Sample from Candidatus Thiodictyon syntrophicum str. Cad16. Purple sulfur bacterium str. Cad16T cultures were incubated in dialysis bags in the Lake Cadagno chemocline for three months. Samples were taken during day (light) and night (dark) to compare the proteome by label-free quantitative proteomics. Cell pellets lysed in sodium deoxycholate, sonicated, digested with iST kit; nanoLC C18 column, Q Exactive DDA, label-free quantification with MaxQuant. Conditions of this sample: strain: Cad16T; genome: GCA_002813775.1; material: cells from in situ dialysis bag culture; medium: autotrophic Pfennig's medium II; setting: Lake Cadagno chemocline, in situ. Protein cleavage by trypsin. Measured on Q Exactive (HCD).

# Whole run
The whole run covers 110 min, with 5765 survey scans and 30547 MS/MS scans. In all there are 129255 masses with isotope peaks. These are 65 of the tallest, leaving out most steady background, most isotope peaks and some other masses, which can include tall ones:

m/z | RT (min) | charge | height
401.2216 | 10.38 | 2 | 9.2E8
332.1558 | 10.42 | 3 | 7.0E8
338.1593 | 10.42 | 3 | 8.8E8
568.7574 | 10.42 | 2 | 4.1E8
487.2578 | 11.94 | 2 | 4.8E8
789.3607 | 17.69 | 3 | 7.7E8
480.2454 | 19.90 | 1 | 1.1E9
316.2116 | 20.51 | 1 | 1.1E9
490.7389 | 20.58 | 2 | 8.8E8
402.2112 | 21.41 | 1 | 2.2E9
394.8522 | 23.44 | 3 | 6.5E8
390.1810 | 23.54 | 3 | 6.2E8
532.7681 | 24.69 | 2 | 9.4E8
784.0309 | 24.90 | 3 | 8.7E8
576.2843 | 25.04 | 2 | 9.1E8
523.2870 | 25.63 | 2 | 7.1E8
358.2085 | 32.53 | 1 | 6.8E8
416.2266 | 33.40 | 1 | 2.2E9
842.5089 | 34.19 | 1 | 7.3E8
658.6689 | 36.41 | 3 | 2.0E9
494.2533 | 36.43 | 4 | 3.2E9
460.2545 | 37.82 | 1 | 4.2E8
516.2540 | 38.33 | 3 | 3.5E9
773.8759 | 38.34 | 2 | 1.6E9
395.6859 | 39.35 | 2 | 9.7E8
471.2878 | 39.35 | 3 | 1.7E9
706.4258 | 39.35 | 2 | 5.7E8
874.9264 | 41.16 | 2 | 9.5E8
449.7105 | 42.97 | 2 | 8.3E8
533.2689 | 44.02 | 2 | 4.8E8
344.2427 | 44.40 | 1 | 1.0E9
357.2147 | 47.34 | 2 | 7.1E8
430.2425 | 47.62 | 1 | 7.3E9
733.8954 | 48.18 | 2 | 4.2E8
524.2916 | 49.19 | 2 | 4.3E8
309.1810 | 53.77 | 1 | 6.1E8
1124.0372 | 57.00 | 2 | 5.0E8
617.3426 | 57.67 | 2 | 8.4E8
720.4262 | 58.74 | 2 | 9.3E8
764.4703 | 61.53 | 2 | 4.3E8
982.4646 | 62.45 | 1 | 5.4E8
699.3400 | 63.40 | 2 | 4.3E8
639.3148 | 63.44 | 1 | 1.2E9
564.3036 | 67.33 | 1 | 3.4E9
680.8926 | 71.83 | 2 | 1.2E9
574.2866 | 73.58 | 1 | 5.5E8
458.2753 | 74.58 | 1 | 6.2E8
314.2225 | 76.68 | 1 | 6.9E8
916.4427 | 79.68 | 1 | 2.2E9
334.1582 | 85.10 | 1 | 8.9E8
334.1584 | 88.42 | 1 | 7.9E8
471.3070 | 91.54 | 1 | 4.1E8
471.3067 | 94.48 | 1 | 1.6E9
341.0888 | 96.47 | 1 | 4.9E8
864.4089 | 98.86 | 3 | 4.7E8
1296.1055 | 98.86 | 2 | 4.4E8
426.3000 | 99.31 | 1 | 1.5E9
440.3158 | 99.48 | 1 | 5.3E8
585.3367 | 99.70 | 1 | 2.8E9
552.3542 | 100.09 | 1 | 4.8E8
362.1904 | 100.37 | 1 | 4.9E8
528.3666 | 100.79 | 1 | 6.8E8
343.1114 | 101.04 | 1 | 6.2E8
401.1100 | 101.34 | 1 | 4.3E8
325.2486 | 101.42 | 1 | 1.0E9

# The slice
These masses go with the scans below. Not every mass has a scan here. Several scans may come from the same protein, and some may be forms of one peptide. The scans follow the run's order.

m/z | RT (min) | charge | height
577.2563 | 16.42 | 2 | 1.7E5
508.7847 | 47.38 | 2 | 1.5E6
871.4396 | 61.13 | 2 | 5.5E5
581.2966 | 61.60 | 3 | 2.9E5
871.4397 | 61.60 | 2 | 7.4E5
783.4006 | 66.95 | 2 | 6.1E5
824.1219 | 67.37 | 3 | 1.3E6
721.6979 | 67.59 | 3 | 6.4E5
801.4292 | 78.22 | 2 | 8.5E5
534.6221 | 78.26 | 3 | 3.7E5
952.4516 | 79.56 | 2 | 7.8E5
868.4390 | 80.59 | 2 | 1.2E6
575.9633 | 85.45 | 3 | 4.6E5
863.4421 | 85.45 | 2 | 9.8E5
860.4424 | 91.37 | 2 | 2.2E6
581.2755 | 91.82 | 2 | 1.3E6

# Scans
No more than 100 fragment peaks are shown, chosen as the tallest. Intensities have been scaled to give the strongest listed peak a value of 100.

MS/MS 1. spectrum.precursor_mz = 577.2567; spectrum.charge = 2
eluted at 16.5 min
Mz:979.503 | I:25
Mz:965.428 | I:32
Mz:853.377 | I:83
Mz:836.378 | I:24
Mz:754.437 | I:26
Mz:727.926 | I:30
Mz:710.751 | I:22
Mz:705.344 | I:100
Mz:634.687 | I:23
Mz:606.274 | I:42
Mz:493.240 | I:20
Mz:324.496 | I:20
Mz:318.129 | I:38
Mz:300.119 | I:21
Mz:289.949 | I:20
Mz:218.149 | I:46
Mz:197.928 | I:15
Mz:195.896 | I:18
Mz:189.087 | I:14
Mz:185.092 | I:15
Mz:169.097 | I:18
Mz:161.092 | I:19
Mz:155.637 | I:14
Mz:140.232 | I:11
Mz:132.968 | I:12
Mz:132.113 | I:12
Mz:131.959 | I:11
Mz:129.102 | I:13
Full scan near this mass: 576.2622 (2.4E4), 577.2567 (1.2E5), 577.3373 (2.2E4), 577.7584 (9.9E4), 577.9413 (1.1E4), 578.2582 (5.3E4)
Ion assignments:
ion	m/z
y7	705.344
y2	218.149
y6	606.274
b3	318.129
y9	965.428
y8	836.378
b3-H2O	300.119
a2	161.092
b2	189.087
y1-H2O	129.102
Hits:
- TSEMVSDADAK - 99%
From: Chaperone SurA (surA, A0A2K8U4R0, Candidatus Thiodictyon)

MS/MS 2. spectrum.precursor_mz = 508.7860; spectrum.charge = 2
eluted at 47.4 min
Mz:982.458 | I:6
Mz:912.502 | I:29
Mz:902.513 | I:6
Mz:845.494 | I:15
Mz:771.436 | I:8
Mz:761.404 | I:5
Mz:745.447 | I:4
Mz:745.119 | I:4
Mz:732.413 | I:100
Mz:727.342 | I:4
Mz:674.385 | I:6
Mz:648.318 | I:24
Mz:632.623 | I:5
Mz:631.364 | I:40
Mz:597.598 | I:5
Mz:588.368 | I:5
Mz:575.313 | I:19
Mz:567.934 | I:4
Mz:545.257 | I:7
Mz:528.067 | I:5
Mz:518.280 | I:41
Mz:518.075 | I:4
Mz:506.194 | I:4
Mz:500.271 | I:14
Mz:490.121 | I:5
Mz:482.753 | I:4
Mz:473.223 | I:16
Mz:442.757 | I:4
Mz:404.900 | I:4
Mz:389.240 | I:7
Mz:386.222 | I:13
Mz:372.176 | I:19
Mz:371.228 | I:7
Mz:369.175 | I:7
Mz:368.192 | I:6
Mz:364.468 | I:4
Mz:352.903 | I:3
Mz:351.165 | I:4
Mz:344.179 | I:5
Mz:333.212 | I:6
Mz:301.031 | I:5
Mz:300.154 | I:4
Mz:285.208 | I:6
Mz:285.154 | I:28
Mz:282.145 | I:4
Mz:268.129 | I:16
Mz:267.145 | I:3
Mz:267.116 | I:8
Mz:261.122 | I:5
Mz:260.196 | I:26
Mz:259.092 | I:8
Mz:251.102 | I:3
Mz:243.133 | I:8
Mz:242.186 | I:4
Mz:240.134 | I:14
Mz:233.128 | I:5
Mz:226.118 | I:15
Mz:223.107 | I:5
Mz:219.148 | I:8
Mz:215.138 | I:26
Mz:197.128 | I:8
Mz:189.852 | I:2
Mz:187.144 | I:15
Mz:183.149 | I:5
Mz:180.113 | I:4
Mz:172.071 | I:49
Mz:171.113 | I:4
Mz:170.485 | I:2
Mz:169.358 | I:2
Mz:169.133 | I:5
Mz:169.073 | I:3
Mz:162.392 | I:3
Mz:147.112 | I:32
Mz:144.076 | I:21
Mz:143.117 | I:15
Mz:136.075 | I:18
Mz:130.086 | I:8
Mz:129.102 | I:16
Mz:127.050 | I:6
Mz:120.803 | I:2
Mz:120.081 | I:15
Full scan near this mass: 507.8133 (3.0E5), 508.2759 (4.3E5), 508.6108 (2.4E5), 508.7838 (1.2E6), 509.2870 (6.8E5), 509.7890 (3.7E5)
Ion assignments:
ion	m/z
y6	732.413
b2	172.071
y4	518.280
y5	631.364
y1	147.112
b3	285.154
internal LT	215.138
y2	260.196
a2	144.076
internal IEE	372.176
y1-H2O	129.102
b3-NH3	268.129
internal TIEE	473.223
internal GL-CO	143.117
internal LT-CO	187.144
y7	845.494
p-NH3^2	500.271
internal EE	259.092
internal LT-H2O	197.128
internal IE	243.133
y1-NH3	130.086
y3	389.240
y3-H2O	371.228
b4-NH3	369.175
b4-H2O	368.192
y8	902.513
internal TIE	344.179
y2-H2O	242.186
internal GL	171.113
y8-H2O^2	442.757
b3-H2O	267.145
Hits:
- NGLTIEELK - 99%
From: Chaperone SurA (surA, A0A2K8U4R0, Candidatus Thiodictyon)

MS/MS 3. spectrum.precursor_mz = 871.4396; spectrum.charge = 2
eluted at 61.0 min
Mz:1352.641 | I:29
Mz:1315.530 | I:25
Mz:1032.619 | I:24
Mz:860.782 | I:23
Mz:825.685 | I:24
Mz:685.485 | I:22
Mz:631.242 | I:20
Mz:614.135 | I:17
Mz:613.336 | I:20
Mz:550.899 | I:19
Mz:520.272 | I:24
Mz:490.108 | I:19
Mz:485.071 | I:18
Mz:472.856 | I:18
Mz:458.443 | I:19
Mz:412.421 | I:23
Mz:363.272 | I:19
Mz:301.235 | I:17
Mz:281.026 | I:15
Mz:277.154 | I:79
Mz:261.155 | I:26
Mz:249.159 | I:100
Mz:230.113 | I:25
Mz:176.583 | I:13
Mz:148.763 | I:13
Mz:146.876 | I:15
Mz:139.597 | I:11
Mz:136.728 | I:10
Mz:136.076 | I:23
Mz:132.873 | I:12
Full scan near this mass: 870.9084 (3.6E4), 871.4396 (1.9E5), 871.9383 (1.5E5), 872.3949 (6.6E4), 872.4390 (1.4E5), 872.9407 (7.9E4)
Ion assignments:
ion	m/z
a2	249.159
b2	277.154
y12	1352.641
y2	261.155
y5	520.272
imm(Y)	136.076
Hits:
- LYLDTM(+15.99)QEVLSATNK - 90%
From: Protein HflK (THSYN_15670, A0A2K8U9L2, Candidatus Thiodictyon)

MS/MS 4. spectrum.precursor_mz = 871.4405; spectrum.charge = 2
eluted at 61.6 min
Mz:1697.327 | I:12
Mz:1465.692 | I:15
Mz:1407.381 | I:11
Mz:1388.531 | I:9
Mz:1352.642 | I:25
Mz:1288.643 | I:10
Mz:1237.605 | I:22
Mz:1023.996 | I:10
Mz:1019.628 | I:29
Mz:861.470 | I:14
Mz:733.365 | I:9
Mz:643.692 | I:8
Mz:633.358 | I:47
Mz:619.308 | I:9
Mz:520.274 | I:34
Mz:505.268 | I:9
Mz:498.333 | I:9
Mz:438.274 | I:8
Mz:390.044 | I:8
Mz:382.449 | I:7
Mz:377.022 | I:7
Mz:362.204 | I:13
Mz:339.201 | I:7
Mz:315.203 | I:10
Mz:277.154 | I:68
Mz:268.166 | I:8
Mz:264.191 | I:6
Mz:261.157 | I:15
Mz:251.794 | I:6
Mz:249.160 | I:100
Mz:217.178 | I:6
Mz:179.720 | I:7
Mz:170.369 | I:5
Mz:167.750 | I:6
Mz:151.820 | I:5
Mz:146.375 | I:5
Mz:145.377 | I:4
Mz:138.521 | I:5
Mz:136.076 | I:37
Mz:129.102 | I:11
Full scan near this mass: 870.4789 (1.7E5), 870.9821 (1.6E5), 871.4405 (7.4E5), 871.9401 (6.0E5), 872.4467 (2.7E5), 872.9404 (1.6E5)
Same precursor as scan 3. Shared peaks include that scan's b2, y2, y5 and y12.
Ion assignments:
ion	m/z
a2	249.160
b2	277.154
y6	633.358
imm(Y)	136.076
y5	520.274
y12	1352.642
y11	1237.605
y2	261.157
y8	861.470
y3	362.204
y1-H2O	129.102
y12-CH4SO	1288.643
y13^2	733.365
b4	505.268
y11^2	619.308
Hits:
- LYLDTM(+15.99)QEVLSATNK - 99%
From: Protein HflK (THSYN_15670, A0A2K8U9L2, Candidatus Thiodictyon)

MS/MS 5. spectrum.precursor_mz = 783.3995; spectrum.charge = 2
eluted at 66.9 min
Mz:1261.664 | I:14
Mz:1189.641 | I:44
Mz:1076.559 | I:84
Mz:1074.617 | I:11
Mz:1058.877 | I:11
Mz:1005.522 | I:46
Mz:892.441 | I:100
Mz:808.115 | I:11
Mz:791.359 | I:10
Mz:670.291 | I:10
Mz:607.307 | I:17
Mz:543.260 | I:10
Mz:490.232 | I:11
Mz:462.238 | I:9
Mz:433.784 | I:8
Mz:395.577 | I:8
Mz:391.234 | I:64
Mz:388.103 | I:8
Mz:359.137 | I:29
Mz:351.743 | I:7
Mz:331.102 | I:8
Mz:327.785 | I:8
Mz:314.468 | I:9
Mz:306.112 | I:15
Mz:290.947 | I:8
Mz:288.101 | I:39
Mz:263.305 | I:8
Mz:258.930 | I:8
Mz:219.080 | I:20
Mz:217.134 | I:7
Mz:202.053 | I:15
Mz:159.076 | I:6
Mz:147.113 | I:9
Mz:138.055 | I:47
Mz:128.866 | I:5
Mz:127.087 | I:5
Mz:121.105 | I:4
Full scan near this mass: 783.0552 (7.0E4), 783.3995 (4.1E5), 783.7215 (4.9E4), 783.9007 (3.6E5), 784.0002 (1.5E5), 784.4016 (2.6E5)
Ion assignments:
ion	m/z
y8	892.441
y10	1076.559
y3	391.234
y9	1005.522
y11	1189.641
b3-H2O	288.101
b4-H2O	359.137
b2	219.080
y5	607.307
b3	306.112
b5	490.232
b6-H2O	543.260
a5	462.238
y1	147.113
internal SA	159.076
Hits:
- AM(+15.99)SALAIGEVSEPFK - 99%
From: Chaperone SurA (surA, A0A2K8U4R0, Candidatus Thiodictyon)

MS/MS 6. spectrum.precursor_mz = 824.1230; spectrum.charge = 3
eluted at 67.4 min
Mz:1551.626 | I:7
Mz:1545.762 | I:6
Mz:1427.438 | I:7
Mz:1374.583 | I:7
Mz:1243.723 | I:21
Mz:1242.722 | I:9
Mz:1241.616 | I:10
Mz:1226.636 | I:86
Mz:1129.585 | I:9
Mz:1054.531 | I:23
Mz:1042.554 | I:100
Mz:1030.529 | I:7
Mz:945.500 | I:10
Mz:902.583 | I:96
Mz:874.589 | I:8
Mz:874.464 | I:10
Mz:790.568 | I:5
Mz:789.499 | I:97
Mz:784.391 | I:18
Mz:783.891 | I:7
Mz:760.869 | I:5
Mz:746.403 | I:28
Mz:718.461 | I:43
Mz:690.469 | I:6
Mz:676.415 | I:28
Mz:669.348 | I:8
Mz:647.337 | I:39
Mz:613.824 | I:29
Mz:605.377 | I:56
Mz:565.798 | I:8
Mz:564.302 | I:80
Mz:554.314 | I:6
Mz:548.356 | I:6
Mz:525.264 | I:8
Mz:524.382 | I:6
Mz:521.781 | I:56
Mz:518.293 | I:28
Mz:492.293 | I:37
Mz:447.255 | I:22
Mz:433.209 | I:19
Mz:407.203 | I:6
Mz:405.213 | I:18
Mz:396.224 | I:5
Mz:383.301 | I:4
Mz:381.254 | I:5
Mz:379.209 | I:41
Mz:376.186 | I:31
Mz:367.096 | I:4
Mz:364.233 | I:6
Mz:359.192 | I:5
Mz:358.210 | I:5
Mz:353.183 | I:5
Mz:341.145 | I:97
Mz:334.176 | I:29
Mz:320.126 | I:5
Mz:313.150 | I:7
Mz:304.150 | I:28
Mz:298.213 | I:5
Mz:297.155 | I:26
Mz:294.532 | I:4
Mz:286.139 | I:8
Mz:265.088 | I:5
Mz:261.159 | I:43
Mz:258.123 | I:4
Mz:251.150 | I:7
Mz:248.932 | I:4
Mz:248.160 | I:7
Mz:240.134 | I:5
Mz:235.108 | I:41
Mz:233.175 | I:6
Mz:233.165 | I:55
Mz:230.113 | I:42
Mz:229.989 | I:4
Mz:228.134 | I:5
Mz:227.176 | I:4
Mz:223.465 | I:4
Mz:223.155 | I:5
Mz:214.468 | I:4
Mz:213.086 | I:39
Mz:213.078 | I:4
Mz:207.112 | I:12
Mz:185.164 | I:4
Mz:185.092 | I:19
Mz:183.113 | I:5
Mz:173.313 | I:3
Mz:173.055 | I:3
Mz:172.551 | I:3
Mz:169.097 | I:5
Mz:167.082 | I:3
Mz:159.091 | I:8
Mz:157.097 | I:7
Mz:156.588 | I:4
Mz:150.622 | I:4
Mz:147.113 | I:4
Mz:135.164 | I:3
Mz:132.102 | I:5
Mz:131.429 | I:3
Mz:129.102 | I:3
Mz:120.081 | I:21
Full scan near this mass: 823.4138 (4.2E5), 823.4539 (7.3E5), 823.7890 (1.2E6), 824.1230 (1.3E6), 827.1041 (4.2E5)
Ion assignments:
ion	m/z
y10	1042.554
b7	789.499
internal PDQ	341.145
b8	902.583
y12	1226.636
y10^2	521.781
b5	605.377
b6	718.461
internal QT	230.113
b3	379.209
internal PD	213.086
y6	647.337
b4	492.293
y12^2	613.824
y5	518.293
y7	746.403
internal PAQ	297.155
y4	447.255
b11 M+1	1243.723
internal PS	185.092
y15^2 M+1	784.391
y9	945.500
y8	874.464
y11	1129.585
b11	1242.722
a8	874.589
internal PAQVE	525.264
internal PS-CO	157.097
y15^2	783.891
internal QPS	313.150
internal HI	251.150
y2	248.160
a6	690.469
internal HIL	364.233
internal HI-CO	223.155
internal LIA	298.213
internal PA	169.097
internal PSPA	353.183
internal PAQV	396.224
y3-H2O	358.210
internal QV	228.134
y3-NH3	359.192
internal IL	227.176
y1	147.113
y1-H2O	129.102
internal PS-H2O	167.082
Hits:
- LQHILIALPDQPSPAQVEAAQTK via the M+2 peak - 98%
From: Chaperone SurA (surA, A0A2K8U4R0, Candidatus Thiodictyon)

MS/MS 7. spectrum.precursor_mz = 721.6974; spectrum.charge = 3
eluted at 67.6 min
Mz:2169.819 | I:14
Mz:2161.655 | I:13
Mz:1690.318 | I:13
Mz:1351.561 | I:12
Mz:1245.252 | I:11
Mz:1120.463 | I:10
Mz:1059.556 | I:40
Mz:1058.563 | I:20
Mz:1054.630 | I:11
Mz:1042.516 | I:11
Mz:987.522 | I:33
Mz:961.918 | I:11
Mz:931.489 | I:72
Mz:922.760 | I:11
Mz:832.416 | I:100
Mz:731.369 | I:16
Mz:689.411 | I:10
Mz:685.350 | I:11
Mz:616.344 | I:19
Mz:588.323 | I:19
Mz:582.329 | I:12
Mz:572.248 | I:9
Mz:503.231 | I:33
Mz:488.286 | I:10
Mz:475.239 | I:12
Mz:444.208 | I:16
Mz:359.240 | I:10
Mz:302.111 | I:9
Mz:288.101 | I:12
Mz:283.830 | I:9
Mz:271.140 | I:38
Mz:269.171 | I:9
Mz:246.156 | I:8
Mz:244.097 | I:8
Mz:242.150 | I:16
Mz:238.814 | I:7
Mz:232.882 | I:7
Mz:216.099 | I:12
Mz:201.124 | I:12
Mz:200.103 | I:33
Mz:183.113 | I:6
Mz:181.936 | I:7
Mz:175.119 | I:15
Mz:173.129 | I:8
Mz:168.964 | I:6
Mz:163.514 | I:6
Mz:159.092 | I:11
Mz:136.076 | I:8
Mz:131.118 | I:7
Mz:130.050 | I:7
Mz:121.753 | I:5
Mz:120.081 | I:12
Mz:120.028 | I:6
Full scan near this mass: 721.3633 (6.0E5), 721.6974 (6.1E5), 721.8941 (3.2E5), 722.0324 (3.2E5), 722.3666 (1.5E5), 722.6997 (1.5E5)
Ion assignments:
ion	m/z
y7	832.416
y8	931.489
y5	616.344
y6	731.369
internal SQEV	444.208
b2	242.150
y1	175.119
b6	685.350
y9-NH3	1042.516
y4	488.286
y3	359.240
y2	246.156
Hits:
- LQSQEVMSSIQVTDQEIAR via the M+1 peak - 99%
From: Chaperone SurA (surA, A0A2K8U4R0, Candidatus Thiodictyon)

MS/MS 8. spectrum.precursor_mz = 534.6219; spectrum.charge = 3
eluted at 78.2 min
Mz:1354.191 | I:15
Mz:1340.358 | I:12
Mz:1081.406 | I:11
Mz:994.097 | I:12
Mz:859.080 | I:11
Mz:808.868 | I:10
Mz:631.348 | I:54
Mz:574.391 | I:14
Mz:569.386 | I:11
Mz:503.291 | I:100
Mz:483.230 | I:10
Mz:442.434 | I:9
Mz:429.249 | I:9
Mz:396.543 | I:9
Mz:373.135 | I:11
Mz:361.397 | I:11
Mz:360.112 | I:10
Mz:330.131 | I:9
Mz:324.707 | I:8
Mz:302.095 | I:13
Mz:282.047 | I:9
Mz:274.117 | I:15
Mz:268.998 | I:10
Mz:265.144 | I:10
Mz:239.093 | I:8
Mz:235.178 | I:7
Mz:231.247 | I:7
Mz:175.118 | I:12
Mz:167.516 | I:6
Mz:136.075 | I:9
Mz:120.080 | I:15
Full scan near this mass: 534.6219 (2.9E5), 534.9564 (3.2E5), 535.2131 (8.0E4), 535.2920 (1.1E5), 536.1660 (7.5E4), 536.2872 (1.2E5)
Ion assignments:
ion	m/z
y5	503.291
y6	631.348
y1	175.118
internal DDAA	373.135
y4-NH3	429.249
b3	330.131
Hits:
- VDDAALTTAIQGIASR - 90%
From: Chaperone SurA (surA, A0A2K8U4R0, Candidatus Thiodictyon)

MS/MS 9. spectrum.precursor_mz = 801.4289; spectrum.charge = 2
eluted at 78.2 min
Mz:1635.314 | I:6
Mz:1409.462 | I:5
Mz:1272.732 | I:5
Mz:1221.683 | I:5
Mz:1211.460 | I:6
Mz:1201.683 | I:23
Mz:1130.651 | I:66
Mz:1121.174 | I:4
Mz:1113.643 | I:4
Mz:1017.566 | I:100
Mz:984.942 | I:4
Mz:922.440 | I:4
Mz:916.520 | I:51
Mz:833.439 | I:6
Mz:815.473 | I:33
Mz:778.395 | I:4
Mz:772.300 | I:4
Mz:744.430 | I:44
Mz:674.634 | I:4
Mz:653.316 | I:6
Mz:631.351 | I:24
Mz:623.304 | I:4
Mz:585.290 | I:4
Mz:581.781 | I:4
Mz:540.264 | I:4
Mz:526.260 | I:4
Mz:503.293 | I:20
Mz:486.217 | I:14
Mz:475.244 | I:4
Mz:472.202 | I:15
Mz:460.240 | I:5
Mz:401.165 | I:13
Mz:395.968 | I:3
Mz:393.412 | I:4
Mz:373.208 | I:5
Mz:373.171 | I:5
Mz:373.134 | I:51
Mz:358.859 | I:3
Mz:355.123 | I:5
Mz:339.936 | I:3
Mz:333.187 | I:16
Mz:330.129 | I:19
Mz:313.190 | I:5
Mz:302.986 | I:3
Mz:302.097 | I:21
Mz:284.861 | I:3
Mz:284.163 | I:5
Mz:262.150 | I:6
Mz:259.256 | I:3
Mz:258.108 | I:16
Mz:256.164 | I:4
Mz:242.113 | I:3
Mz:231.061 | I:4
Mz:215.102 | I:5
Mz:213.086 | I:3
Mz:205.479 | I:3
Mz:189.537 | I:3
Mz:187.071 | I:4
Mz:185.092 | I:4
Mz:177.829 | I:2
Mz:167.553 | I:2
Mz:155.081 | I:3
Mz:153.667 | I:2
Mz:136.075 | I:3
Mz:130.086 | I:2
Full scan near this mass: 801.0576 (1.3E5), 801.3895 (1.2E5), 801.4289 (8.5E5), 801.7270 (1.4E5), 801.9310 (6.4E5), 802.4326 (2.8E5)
The same neutral mass as scan 8, at another charge and at about the same time. The peaks in common include that scan's b3, y5 and y6.
Ion assignments:
ion	m/z
y10	1017.566
y11	1130.651
internal DDAA	373.134
y9	916.520
y7	744.430
y8	815.473
y6	631.351
y12	1201.683
internal DDA	302.097
y5	503.293
b3	330.129
internal DAA	258.108
y3	333.187
b5	472.202
b4	401.165
y2	262.150
y13	1272.732
a4	373.171
b2	215.102
internal DD	231.061
b6	585.290
internal DA	187.071
internal AAL	256.164
Hits:
- VDDAALTTAIQGIASR - 99%
From: Chaperone SurA (surA, A0A2K8U4R0, Candidatus Thiodictyon)

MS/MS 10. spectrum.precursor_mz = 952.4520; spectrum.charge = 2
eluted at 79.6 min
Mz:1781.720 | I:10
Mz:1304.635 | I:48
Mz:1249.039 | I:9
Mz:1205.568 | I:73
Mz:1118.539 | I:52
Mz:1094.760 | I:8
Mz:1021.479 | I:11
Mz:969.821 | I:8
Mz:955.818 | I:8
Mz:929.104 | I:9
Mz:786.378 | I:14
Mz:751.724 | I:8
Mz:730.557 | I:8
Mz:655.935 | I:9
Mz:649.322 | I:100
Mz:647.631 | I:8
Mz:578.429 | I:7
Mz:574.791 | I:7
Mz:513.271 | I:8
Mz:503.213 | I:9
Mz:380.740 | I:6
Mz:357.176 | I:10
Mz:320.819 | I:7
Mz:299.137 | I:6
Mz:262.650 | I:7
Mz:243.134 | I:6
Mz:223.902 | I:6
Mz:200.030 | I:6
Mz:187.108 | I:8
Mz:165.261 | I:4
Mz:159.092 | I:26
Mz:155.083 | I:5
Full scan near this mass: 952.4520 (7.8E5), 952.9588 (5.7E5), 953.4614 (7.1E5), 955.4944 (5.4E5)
Ion assignments:
ion	m/z
y5	649.322
y11	1205.568
y10	1118.539
y12	1304.635
imm(W)	159.092
b8	786.378
y9	1021.479
b4	357.176
internal PEFE	503.213
internal VS	187.108
internal EL	243.134
internal PG	155.083
Hits:
- GGELGWVSPGDTVPEFEK - 90%
From: Chaperone SurA (surA, A0A2K8U4R0, Candidatus Thiodictyon)

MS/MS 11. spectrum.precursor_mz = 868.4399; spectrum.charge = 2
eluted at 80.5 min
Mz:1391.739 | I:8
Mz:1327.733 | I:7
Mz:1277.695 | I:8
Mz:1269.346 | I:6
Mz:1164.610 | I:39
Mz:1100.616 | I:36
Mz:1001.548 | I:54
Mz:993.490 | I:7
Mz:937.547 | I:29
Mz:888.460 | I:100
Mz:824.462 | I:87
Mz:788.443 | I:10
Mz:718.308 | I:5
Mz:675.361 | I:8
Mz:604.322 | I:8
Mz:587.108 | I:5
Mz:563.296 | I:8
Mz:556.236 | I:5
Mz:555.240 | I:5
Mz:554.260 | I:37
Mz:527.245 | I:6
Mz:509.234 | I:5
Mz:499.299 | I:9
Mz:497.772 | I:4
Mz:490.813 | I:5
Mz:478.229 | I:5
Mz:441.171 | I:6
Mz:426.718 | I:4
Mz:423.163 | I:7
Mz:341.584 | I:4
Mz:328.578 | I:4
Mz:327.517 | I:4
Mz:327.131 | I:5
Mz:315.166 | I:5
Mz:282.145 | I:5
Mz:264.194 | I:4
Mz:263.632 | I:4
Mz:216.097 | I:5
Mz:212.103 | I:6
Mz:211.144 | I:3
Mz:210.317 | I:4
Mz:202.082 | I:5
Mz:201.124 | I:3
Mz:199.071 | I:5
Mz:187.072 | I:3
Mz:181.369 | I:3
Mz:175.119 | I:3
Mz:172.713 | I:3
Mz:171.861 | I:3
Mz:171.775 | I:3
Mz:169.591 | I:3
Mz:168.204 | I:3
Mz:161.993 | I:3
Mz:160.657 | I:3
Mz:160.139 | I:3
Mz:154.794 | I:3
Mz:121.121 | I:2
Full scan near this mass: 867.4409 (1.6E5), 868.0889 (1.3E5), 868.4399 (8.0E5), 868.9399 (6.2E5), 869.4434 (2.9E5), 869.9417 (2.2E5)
Ion assignments:
ion	m/z
y7	888.460
y7-CH4SO	824.462
y8	1001.548
y9	1164.610
b6-H2O	554.260
y9-CH4SO	1100.616
y8-CH4SO	937.547
y4-CH4SO	499.299
y10	1277.695
y4	563.296
y11	1391.739
y11-CH4SO	1327.733
b5-H2O	441.171
internal SN	202.082
internal SNLY	478.229
b7-NH3	718.308
internal GAS	216.097
b6-NH3	555.240
b4-H2O	327.131
internal SNL	315.166
y1	175.119
b2	187.072
internal LP	211.144
Hits:
- EGASNLYLPLDQLM(+15.99)R - 99%
From: Protein HflK (THSYN_15670, A0A2K8U9L2, Candidatus Thiodictyon)

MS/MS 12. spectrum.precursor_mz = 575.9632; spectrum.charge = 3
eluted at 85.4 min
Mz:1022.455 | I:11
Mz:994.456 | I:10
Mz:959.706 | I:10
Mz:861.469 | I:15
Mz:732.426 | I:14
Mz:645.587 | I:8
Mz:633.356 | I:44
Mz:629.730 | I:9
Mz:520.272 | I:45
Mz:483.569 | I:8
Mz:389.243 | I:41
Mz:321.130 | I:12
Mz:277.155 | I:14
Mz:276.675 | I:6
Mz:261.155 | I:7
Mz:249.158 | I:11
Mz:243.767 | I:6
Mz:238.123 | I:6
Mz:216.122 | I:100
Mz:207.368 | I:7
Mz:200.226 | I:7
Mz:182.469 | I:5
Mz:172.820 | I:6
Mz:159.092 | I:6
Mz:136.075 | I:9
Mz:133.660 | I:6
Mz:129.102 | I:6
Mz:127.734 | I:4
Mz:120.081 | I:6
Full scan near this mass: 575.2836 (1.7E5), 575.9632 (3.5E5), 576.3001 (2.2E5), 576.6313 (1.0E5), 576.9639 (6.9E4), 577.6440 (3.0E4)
Relative to scan 3, the neutral mass is about 16.00 Da lighter. The peaks in common include that scan's b2, y2 and y5.
Ion assignments:
ion	m/z
y5	520.272
y6	633.356
y8	861.469
y7	732.426
b2	277.155
a2	249.158
b8	994.456
imm(Y)	136.075
y2	261.155
y1-H2O	129.102
Hits:
- LYLDTMQEVLSATNK - 90%
From: Protein HflK (THSYN_15670, A0A2K8U9L2, Candidatus Thiodictyon)

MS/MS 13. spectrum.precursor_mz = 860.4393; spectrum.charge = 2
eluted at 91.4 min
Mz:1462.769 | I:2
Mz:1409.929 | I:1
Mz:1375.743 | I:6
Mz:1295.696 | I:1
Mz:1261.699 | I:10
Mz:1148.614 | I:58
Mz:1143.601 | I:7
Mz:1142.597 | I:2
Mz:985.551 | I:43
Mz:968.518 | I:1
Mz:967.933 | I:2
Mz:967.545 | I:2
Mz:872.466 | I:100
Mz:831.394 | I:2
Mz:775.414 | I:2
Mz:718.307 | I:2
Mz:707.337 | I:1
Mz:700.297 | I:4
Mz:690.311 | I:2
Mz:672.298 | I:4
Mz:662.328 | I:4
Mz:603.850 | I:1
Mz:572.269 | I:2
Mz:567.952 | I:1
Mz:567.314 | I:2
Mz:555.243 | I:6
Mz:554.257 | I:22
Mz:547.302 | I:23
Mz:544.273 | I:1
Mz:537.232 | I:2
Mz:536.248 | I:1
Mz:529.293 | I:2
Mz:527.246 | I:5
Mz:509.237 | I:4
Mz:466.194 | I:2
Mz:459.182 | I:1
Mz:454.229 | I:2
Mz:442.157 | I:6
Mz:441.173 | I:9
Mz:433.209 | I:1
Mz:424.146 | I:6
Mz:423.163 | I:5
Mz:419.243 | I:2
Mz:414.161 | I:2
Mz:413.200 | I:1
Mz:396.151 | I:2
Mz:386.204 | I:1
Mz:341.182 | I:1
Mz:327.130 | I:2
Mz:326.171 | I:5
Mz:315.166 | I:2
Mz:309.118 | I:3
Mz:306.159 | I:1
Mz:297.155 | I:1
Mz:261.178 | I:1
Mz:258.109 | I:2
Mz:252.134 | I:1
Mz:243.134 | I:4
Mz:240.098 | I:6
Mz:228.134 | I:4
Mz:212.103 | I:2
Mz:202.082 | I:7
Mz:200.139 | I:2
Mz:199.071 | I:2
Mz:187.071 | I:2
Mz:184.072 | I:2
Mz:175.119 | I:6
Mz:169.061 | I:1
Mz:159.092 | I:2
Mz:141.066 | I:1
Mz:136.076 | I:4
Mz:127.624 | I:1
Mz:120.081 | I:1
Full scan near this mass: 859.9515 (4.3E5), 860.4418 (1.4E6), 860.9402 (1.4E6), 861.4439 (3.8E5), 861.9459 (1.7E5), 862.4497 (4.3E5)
Compared with scan 11, this peptide measures about 16.00 Da lighter. Recurring here: that scan's b2 and y1. Moved by the same mass: that scan's y4 to 547.302, y7 to 872.466, y8 to 985.551, y9 to 1148.614, y10 to 1261.699.
Ion assignments:
ion	m/z
y7	872.466
y9	1148.614
y8	985.551
y4	547.302
b6-H2O	554.257
y10	1261.699
b5-H2O	441.173
internal SN	202.082
b5-NH3	442.157
y1	175.119
y11	1375.743
b6-NH3	555.243
b3-H2O	240.098
internal PLD	326.171
imm(Y)	136.076
y5	662.328
internal NL	228.134
b6	572.269
internal SNL	315.166
b7-NH3	718.307
b2	187.071
b4-H2O	327.130
y12	1462.769
internal PLDQ	454.229
internal SN-H2O	184.072
b8-NH3	831.394
b3	258.109
y8-H2O	967.545
y3	419.243
internal PLDQL	567.314
y4-H2O	529.293
y6	775.414
internal NL-CO	200.139
y8-NH3	968.518
b2-H2O	169.061
b5	459.182
a6	544.273
internal SNL-H2O	297.155
y2	306.159
internal ASNL	386.204
Hits:
- EGASNLYLPLDQLMR - 99%
From: Protein HflK (THSYN_15670, A0A2K8U9L2, Candidatus Thiodictyon)

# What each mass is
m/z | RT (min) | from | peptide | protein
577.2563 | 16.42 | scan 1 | TSEMVSDADAK | surA
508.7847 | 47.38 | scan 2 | NGLTIEELK | surA
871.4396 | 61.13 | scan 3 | LYLDTM(+15.99)QEVLSATNK | Protein HflK (A0A2K8U9L2)
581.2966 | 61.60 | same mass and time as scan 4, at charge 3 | LYLDTM(+15.99)QEVLSATNK | Protein HflK (A0A2K8U9L2)
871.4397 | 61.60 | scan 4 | LYLDTM(+15.99)QEVLSATNK | Protein HflK (A0A2K8U9L2)
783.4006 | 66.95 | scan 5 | AM(+15.99)SALAIGEVSEPFK | surA
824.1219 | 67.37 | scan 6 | LQHILIALPDQPSPAQVEAAQTK via the M+2 peak | surA
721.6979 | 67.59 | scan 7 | LQSQEVMSSIQVTDQEIAR via the M+1 peak | surA
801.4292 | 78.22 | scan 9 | VDDAALTTAIQGIASR | surA
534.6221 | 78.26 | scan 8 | VDDAALTTAIQGIASR | surA
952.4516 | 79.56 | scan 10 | GGELGWVSPGDTVPEFEK | surA
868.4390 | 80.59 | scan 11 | EGASNLYLPLDQLM(+15.99)R | Protein HflK (A0A2K8U9L2)
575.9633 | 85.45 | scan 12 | LYLDTMQEVLSATNK | Protein HflK (A0A2K8U9L2)
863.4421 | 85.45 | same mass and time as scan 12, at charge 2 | LYLDTMQEVLSATNK | Protein HflK (A0A2K8U9L2)
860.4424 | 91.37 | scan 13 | EGASNLYLPLDQLMR | Protein HflK (A0A2K8U9L2)
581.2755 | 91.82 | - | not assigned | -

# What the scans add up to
- Scans 1, 2, 5, 6, 7, 8, 9 and 10: 7 peptides of Chaperone SurA (surA, A0A2K8U4R0, Candidatus Thiodictyon). These scans cover residues 111-135, 161-179, 196-218, 313-323 and 356-388 of its 452 residues.
- Scans 3, 4, 11, 12 and 13: 2 peptides of Protein HflK (THSYN_15670, A0A2K8U9L2, Candidatus Thiodictyon). These scans cover residues 317-331 and 338-352 of its 388 residues.